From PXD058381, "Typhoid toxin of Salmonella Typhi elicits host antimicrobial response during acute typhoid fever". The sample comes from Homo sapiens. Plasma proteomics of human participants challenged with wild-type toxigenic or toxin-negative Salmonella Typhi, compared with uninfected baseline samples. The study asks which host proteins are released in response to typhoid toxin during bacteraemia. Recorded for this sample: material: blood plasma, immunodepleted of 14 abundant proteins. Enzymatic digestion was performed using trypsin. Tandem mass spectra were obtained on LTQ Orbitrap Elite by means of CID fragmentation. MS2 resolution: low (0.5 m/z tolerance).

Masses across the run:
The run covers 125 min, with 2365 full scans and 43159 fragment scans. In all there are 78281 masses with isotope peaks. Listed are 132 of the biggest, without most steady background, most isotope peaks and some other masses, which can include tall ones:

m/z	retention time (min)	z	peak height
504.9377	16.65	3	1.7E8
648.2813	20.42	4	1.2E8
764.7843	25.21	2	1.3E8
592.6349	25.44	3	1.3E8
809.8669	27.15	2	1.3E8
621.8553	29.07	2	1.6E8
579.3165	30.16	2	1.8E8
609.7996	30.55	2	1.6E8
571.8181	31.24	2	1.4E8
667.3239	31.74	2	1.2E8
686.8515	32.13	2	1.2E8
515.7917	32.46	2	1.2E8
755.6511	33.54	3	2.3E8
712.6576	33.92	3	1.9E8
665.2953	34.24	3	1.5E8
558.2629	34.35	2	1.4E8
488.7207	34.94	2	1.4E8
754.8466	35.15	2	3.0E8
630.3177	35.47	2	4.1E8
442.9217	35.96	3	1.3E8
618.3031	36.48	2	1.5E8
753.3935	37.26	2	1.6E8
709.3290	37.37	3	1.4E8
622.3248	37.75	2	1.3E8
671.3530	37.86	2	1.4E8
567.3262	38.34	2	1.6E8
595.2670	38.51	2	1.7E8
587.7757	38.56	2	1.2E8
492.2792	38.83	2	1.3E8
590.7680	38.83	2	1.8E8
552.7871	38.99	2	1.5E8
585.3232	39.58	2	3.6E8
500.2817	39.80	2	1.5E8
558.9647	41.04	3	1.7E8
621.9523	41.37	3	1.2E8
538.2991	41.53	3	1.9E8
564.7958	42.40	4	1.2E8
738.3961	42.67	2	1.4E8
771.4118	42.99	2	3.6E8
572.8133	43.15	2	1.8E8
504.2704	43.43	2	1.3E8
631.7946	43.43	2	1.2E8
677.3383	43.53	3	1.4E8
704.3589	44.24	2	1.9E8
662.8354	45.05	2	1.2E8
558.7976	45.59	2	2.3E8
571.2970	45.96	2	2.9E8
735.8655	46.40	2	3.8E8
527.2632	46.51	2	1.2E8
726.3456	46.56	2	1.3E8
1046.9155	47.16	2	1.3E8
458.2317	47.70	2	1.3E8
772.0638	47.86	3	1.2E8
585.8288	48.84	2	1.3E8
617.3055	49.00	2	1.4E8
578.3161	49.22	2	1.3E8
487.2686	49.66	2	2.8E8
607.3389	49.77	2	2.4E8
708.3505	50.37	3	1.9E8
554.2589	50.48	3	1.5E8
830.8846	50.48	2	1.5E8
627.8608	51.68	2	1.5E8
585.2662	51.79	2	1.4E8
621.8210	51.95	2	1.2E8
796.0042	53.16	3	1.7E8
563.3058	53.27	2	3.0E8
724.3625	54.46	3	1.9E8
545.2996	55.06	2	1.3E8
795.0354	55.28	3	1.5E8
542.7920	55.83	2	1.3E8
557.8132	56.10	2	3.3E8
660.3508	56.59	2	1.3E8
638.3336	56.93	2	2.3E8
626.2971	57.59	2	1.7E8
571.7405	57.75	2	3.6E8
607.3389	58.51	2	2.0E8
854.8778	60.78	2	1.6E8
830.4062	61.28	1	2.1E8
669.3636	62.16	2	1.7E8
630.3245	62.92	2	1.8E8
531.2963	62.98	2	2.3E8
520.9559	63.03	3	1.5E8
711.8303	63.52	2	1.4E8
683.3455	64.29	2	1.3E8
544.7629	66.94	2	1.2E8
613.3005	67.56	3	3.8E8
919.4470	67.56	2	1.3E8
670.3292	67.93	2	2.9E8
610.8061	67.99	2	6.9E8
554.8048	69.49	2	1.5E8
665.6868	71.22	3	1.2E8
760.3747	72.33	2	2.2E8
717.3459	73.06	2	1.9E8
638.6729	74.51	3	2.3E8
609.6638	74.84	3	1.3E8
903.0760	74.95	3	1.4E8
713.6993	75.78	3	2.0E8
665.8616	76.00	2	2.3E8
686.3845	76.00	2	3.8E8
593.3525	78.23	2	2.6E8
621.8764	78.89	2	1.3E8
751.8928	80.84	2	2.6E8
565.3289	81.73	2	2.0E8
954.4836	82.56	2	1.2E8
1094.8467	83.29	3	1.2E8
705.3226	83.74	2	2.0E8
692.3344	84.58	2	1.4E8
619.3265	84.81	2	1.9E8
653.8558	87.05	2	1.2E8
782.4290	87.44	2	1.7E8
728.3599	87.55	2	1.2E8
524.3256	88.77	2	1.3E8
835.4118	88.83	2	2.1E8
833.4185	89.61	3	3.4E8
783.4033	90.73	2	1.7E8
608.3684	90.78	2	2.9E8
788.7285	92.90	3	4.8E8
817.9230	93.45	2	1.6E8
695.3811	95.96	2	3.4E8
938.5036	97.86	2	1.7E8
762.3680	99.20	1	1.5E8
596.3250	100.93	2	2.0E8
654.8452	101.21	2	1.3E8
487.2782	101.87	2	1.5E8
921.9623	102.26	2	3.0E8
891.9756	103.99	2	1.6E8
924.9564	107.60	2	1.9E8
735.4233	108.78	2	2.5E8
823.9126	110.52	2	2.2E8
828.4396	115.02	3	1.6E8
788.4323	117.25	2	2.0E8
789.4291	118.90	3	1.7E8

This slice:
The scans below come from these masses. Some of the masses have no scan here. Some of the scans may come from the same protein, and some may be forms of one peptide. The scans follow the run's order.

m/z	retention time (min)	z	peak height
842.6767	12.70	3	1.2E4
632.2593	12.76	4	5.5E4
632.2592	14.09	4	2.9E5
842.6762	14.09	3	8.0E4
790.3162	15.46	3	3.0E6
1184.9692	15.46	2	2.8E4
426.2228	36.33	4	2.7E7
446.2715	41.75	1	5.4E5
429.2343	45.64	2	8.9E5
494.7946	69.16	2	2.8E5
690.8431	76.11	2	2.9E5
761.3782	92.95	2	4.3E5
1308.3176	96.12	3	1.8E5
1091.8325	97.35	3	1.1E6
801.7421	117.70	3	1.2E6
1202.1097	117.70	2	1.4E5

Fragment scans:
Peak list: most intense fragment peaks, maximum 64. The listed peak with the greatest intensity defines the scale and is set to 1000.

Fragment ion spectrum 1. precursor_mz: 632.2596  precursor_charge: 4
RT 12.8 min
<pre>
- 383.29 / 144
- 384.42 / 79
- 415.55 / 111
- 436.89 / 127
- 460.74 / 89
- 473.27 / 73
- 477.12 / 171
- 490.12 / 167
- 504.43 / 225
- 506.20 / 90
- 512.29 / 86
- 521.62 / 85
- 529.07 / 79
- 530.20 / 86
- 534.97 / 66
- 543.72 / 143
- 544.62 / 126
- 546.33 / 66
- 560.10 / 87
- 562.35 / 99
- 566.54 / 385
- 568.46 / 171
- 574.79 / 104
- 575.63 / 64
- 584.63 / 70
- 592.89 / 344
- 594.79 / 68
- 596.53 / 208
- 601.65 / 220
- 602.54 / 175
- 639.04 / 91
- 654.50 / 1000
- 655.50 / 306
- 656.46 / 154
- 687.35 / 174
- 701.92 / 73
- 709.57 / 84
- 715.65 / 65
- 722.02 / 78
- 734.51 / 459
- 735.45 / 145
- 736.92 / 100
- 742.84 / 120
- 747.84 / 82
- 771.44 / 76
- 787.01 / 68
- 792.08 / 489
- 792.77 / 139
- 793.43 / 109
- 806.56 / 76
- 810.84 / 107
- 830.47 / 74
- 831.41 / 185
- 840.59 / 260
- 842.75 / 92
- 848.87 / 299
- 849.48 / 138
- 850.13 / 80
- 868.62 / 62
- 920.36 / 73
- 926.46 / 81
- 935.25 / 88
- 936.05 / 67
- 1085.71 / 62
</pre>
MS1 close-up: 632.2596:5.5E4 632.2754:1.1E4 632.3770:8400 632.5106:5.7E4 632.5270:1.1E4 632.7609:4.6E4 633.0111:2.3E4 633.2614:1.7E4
Marked peaks:
* 920.36 = y7+
* 460.74 = y7++
* 504.43 = y8++
* 568.46 = y9++
* 654.50 = y11++
* 734.51 = y12++
* 490.12 = y12+++
* 792.08 = y13++
* 848.87 = y14++
* 566.54 = y14+++
* 935.25 = y16++
* 383.29 = b3+
* 830.47 = b7+
* 530.20 = b9++
* 639.04 = b11++
* 687.35 = b12-H2O++ or a6+
Interpretation: RLLC[+57.0215]N[+0.9840]GDNDC[+57.0215]GDQSDEANC[+57.0215]RR (prob. 90%)

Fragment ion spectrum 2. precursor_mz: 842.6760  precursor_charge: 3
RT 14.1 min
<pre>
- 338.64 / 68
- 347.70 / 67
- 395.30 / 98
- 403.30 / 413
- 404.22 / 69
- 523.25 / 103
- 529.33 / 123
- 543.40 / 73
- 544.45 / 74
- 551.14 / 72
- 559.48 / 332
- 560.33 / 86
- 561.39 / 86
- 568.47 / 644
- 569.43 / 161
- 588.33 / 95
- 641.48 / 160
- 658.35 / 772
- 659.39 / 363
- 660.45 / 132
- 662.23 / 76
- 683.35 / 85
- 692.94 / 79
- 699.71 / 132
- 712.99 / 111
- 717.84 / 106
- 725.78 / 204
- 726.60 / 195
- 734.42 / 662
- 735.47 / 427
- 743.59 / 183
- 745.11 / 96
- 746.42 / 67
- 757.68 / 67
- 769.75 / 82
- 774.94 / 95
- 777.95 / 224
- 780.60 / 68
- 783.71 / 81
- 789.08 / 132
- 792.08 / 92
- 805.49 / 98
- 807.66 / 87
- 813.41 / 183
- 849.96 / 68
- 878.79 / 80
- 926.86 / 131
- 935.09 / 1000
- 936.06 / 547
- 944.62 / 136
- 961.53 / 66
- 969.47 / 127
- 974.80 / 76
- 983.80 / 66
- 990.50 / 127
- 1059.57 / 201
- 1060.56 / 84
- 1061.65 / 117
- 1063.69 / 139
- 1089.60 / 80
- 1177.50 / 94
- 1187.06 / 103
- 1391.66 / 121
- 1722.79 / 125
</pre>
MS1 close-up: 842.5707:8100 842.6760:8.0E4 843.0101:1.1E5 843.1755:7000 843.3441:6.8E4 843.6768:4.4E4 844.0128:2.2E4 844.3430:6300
The same neutral mass as scan 1, in a different charge state. Shared peaks include scan 1's y9++, y12++, y13++ and y16++.
Marked peaks:
* 338.64 = y5++
* 805.49 = y6+
* 403.30 = y6++
* 568.47 = y9++
* 734.42 = y12++
* 792.08 = y13++
* 935.09 = y16++
* 662.23 = y17+++
* 543.40 = b4+
* 658.35 = b5+
* 944.62 = b8+
* 1059.57 = b9+
* 1391.66 = b12+
* 961.53 = b17++
* 588.33 = y4-NH3+
* 990.50 = y8-NH3+
* 1063.69 = y18-H2O++
* 641.48 = b5-NH3+
* 813.41 = b7-NH3+
* 1089.60 = b19-H2O++
* 659.39 = b5+ isotope
* 1060.56 = b9+ isotope
Interpretation: RLLC[+57.0215]N[+0.9840]GDNDC[+57.0215]GDQSDEANC[+57.0215]RR (prob. 90%)

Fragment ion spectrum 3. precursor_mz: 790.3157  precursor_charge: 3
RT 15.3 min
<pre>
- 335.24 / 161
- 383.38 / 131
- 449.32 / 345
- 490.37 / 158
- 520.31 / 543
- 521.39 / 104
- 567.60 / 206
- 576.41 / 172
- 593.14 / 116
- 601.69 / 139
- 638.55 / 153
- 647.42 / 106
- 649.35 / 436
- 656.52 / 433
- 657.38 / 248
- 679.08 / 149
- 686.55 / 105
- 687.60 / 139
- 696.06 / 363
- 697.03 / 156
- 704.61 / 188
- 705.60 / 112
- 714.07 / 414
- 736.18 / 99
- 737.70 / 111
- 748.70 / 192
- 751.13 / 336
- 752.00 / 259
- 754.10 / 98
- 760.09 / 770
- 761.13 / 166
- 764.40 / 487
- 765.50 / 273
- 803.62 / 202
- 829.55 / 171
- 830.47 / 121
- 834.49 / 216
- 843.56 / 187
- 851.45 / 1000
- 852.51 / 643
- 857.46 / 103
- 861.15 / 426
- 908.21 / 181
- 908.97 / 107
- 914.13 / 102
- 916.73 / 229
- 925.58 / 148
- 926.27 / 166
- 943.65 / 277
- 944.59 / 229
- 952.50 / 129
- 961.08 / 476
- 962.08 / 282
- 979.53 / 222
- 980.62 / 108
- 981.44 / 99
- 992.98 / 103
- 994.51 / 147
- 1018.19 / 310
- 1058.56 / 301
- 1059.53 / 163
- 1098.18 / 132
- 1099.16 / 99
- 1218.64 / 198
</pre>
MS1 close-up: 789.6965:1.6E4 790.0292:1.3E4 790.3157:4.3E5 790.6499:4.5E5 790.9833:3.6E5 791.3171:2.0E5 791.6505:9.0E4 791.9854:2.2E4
Relative to scan 1, the neutral mass is about 157.08 Da lighter. Recurring here: scan 1's b3+ and b11++. Shifted by that mass, divided by the ion's charge: scan 1's y9++ to 490.37 (y8++ here), y11++ to 576.41 (y10++ here).
Marked peaks:
* 335.24 = y2+
* 449.32 = y3+
* 520.31 = y4+
* 649.35 = y5+
* 764.40 = y6+
* 851.45 = y7+
* 979.53 = y8+
* 490.37 = y8++
* 576.41 = y10++
* 656.52 = y11++
* 714.07 = y12++
* 914.13 = y16++
* 383.38 = b3+
* 829.55 = b7+
* 943.65 = b8+
* 1058.56 = b9+
* 1218.64 = b10+
* 638.55 = b11++
* 696.06 = b12++
* 760.09 = b13++
* 803.62 = b14++
* 861.15 = b15++
* 961.08 = b17++
* 1018.19 = b18++
* 751.13 = b13-H2O++
* 925.58 = b16++ or b8-H2O+
* 1098.18 = b19++ or y19-H2O++
* 521.39 = y4+ isotope
* 765.50 = y6+ isotope
* 852.51 = y7+ isotope
* 980.62 = y8+ isotope
* 1059.53 = b9+ isotope
Interpretation: RLLC[+57.0215]NGDNDC[+57.0215]GDQSDEANC[+57.0215]R (prob. 99%)

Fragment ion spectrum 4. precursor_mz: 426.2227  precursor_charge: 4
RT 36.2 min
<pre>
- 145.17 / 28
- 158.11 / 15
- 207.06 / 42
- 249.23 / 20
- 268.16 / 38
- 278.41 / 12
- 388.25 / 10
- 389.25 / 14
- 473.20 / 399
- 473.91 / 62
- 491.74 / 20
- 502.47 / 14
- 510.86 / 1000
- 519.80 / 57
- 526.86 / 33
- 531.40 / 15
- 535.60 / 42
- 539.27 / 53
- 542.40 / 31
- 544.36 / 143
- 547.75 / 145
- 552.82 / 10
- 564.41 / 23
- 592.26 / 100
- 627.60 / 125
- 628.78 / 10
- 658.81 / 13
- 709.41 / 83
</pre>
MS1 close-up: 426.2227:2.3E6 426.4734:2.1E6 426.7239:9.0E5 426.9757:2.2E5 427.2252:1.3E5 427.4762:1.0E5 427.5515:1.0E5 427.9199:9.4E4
Marked peaks: -
Interpretation: not identified

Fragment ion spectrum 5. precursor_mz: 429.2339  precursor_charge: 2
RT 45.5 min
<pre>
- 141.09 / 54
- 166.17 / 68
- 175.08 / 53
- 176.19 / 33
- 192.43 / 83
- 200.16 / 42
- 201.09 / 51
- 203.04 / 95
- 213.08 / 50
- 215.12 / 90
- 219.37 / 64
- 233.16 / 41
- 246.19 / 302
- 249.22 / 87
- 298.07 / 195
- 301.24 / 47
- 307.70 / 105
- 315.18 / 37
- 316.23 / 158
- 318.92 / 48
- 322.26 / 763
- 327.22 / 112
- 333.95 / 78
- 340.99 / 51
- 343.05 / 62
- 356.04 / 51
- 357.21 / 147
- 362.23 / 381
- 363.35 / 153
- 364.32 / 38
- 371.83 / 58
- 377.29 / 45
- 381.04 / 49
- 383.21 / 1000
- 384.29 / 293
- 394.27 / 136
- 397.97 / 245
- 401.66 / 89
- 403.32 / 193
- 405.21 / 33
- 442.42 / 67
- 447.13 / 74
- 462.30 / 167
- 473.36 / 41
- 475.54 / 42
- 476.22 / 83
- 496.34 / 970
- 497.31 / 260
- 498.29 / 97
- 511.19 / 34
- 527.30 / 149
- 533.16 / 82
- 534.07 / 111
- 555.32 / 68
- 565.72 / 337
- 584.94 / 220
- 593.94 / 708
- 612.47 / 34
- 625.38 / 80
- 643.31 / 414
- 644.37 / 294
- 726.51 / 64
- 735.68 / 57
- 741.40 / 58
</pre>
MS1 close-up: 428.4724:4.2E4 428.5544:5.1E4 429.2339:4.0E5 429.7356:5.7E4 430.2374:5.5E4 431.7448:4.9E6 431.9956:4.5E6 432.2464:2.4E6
Marked peaks:
* 175.08 = y1+
* 246.19 = y2+
* 383.21 = y3+
* 496.34 = y4+
* 643.31 = y5+
* 322.26 = y5++
* 371.83 = y6++
* 215.12 = b2+
* 362.23 = b3+
* 612.47 = b5+
* 625.38 = y5-H2O+
* 384.29 = y3+ isotope
* 497.31 = y4+ isotope
Interpretation: [+27.9949]-SVFLHAR (prob. 75%); else S[+27.9949]VFLHAR (prob. 15%)
The peaks do not settle the modification site.

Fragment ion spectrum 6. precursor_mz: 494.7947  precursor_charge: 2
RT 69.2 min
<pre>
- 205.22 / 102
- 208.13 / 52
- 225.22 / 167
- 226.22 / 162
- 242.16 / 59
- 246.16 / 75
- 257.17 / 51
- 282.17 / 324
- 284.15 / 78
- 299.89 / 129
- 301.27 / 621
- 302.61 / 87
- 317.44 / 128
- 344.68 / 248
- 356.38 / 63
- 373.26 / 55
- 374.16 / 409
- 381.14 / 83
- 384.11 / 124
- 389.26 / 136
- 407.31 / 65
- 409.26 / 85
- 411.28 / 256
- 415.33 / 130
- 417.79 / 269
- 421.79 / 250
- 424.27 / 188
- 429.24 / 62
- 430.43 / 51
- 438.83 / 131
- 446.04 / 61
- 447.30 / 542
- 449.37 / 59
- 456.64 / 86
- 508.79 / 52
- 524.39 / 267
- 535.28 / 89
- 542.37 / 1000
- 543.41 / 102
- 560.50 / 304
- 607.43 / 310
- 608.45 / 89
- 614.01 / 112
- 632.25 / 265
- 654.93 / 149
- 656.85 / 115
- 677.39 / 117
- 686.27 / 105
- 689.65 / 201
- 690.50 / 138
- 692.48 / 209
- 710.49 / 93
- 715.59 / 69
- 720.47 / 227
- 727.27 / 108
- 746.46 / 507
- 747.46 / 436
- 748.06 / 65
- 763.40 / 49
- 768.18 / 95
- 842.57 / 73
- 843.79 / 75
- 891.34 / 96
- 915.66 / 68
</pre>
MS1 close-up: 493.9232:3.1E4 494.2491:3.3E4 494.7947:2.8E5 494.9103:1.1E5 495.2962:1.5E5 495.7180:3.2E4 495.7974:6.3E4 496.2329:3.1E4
Marked peaks:
* 301.27 = y3+
* 542.37 = y5+
* 689.65 = y6+
* 746.46 = y7+
* 374.16 = y7++
* 424.27 = y8++
* 447.30 = b4+
* 560.50 = b5+
* 842.57 = b8+
* 284.15 = y3-NH3+
* 225.22 = b2-H2O+
* 282.17 = b3-H2O+
* 543.41 = y5+ isotope
Interpretation: [+27.9949]-ITGFLKPGK (prob. 90%)

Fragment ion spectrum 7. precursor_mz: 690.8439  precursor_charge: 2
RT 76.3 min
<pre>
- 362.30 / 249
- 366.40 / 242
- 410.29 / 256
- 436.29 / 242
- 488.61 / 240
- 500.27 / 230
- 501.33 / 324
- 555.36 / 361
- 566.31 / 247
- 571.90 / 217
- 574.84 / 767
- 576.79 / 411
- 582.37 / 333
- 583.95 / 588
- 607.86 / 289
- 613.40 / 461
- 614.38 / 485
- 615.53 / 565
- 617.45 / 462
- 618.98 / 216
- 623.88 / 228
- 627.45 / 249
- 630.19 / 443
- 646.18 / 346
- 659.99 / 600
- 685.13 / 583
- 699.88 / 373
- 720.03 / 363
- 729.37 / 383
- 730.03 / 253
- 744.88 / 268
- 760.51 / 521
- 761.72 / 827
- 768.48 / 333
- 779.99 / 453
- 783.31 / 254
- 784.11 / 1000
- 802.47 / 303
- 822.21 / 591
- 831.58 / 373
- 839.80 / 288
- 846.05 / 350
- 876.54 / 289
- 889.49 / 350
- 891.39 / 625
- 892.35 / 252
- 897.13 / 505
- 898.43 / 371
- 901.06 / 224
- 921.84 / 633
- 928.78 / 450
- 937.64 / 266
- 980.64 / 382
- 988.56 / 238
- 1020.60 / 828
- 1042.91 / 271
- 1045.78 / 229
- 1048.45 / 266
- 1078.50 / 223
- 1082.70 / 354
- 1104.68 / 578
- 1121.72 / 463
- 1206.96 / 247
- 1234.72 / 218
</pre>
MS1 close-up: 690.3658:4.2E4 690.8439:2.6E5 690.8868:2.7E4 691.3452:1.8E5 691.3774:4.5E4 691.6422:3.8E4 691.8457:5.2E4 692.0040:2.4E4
Marked peaks: -
Interpretation: unknown

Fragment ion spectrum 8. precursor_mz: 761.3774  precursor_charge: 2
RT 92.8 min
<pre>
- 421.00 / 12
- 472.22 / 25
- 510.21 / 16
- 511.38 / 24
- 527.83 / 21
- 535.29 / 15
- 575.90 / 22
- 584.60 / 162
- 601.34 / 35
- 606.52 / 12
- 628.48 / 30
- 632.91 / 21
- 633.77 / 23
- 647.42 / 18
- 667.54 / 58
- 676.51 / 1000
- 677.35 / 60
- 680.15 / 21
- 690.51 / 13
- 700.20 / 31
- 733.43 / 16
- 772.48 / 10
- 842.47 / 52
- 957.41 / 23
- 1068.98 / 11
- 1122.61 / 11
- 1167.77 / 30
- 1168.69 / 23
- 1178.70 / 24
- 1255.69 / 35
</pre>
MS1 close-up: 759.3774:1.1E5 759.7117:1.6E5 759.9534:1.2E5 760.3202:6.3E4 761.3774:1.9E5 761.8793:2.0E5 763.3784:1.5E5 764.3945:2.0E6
Marked peaks:
* 472.22 = y3+
* 601.34 = y4+
* 700.20 = y5+
* 842.47 = y7+
* 957.41 = y8+
* 584.60 = y10++
* 676.51 = y12++
* 733.43 = b8-H2O+
Interpretation: GIPSPLDAAVEC[+57.0215]HR (prob. 99%)

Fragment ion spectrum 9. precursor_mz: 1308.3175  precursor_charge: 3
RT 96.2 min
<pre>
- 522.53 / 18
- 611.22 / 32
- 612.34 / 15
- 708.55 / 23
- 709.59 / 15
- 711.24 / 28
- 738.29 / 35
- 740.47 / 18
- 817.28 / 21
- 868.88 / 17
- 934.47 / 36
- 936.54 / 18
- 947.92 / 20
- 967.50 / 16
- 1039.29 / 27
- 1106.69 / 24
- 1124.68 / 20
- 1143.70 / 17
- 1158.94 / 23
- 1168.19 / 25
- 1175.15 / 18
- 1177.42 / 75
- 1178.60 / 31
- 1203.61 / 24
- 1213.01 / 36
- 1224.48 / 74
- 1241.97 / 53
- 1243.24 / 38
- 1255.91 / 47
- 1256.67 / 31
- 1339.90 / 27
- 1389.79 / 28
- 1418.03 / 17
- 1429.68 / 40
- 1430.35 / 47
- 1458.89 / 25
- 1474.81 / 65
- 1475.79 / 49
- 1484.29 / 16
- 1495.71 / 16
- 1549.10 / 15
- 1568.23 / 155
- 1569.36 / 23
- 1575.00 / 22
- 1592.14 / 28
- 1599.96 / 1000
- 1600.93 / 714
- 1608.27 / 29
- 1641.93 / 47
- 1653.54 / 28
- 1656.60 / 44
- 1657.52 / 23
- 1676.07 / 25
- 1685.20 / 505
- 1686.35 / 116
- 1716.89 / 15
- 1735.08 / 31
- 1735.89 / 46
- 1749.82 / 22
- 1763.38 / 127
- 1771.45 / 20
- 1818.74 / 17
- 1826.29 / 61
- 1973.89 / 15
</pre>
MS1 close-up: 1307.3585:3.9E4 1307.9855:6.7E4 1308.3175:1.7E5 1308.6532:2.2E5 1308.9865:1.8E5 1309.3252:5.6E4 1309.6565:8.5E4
Marked peaks:
* 708.55 = y6+
* 934.47 = y8+
* 738.29 = y13++
* 1039.29 = y18++
* 1255.91 = y22++
* 1429.68 = y25++
* 1599.96 = y28++
* 1685.20 = y30++
* 1763.38 = y32++
* 1224.48 = b23++
* 1608.27 = b30++
* 1826.29 = b34++
Interpretation: VVAQGVGIPEDSIFTM[+15.9949]ADRGEC[+57.0215]VPGEQ[+0.9840]EPEPILIPR (prob. 40%)

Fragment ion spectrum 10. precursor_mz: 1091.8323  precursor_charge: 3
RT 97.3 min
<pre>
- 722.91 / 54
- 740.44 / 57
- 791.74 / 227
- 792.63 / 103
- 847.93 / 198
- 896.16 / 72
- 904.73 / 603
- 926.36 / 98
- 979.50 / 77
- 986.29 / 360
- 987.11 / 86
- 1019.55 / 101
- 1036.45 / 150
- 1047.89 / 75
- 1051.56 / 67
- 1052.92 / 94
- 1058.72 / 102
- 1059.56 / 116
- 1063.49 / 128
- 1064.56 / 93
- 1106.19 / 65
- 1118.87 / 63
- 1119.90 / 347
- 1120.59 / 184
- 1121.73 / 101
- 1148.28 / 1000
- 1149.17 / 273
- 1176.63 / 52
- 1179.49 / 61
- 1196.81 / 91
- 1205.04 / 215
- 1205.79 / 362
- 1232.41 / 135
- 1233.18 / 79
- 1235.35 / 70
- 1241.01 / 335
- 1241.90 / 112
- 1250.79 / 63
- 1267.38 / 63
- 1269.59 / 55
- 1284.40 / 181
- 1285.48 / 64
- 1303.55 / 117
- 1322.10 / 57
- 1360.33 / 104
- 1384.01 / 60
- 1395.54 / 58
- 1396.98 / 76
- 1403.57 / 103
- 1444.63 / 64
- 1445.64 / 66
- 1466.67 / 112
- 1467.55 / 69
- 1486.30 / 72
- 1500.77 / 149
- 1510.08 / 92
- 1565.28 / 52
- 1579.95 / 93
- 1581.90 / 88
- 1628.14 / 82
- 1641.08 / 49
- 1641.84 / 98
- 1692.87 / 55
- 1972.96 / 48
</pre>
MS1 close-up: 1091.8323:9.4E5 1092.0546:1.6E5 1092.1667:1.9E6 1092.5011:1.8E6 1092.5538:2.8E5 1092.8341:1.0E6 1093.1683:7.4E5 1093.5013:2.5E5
Marked peaks:
* 740.44 = y6+
* 1063.49 = y8+
* 1176.63 = y9+
* 1444.63 = y12+
* 722.91 = y12++
* 1581.90 = y13+
* 791.74 = y13++
* 847.93 = y14++
* 904.73 = y15++
* 986.29 = y16++
* 1119.90 = y19++
* 1148.28 = y20++
* 1205.04 = y21++
* 1241.01 = y22++
* 1284.40 = y23++
* 1403.57 = y25++
* 979.50 = b10+
* 1036.45 = b11+
* 1303.55 = b14+
* 1466.67 = b15+
* 1579.95 = b16+
* 1692.87 = b17+
* 1106.19 = b22++
* 1064.56 = y8+ isotope
* 1445.64 = y12+ isotope
* 1467.55 = b15+ isotope
Interpretation: SLGPNSC[+47.9847]SANGPGLYLIHGPNLYC[+57.0215]YSDVEK (prob. 35%)

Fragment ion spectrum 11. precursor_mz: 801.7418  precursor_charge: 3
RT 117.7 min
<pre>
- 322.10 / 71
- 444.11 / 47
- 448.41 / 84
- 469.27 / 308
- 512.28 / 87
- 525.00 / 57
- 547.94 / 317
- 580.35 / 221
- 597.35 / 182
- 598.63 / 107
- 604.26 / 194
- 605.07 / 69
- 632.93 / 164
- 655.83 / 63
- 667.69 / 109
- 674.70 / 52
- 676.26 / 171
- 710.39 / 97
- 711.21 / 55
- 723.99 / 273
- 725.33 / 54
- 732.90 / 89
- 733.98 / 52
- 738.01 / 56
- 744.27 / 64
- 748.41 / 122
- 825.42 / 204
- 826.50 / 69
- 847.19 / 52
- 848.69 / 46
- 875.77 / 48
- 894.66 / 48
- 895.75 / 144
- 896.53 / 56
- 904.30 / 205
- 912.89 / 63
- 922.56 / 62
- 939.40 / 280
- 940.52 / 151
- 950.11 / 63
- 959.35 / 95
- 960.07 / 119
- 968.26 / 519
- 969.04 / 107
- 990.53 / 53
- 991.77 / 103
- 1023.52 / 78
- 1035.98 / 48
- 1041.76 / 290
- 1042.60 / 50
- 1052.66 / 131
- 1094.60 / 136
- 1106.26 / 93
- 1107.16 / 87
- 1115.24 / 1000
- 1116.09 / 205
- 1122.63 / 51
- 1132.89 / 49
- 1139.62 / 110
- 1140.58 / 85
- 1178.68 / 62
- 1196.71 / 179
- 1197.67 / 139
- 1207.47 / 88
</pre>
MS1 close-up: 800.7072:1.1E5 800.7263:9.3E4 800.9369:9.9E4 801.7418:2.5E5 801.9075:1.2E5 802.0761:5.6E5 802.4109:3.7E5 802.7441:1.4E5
Marked peaks:
* 322.10 = y2+
* 469.27 = y3+
* 597.35 = y4+
* 710.39 = y5+
* 825.42 = y6+
* 939.40 = y7+
* 1052.66 = y8+
* 1139.62 = y9+
* 1196.71 = y10+
* 580.35 = b5+
* 748.41 = b7+
* 448.41 = b8++
* 1023.52 = b9+
* 512.28 = b9++
* 1094.60 = b10+
* 547.94 = b10++
* 604.26 = b11++
* 632.93 = b12++
* 676.26 = b13++
* 732.90 = b14++
* 968.26 = b18++
* 1041.76 = b19++
* 1115.24 = b20++
* 922.56 = y7-NH3+
* 1122.63 = y9-NH3+
* 1178.68 = y10-H2O+
* 723.99 = b14-H2O++
* 1106.26 = b20-H2O++
* 904.30 = b17++ or y16-NH3++
* 711.21 = y5+ isotope
* 826.50 = y6+ isotope
* 940.52 = y7+ isotope
* 1140.58 = y9+ isotope
* 1197.67 = y10+ isotope
Interpretation: HVEDVPAFQALGSLNDLQFFR (prob. 99%)

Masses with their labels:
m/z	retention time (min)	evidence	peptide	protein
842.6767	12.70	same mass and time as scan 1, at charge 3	RLLC[+57.0215]N[+0.9840]GDNDC[+57.0215]GDQSDEANC[+57.0215]RR	C8B
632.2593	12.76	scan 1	RLLC[+57.0215]N[+0.9840]GDNDC[+57.0215]GDQSDEANC[+57.0215]RR	C8B
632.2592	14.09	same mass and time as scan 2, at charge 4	RLLC[+57.0215]N[+0.9840]GDNDC[+57.0215]GDQSDEANC[+57.0215]RR	C8B
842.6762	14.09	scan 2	RLLC[+57.0215]N[+0.9840]GDNDC[+57.0215]GDQSDEANC[+57.0215]RR	C8B
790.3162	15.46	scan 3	RLLC[+57.0215]NGDNDC[+57.0215]GDQSDEANC[+57.0215]R	C8B
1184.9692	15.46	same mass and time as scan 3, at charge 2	RLLC[+57.0215]NGDNDC[+57.0215]GDQSDEANC[+57.0215]R	C8B
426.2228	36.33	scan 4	unlabelled	-
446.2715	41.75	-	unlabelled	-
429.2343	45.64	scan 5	[+27.9949]-SVFLHAR (site uncertain)	C8B
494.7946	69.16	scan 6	[+27.9949]-ITGFLKPGK	LBP
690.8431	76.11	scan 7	unlabelled	-
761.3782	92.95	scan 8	GIPSPLDAAVEC[+57.0215]HR	HPX
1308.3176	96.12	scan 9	VVAQGVGIPEDSIFTM[+15.9949]ADRGEC[+57.0215]VPGEQ[+0.9840]EPEPILIPR (only a guess)	AMBP, if the peptide is right
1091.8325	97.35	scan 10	SLGPNSC[+47.9847]SANGPGLYLIHGPNLYC[+57.0215]YSDVEK (only a guess)	HPX, if the peptide is right
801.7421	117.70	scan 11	HVEDVPAFQALGSLNDLQFFR	AZGP1
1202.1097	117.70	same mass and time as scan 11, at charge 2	HVEDVPAFQALGSLNDLQFFR	AZGP1

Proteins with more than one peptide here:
- Scans 1, 2, 3 and 5: 3 peptides of Complement component C8 beta chain (C8B, P07358). These scans cover residues 137-157 and 290-296 of its 591 residues.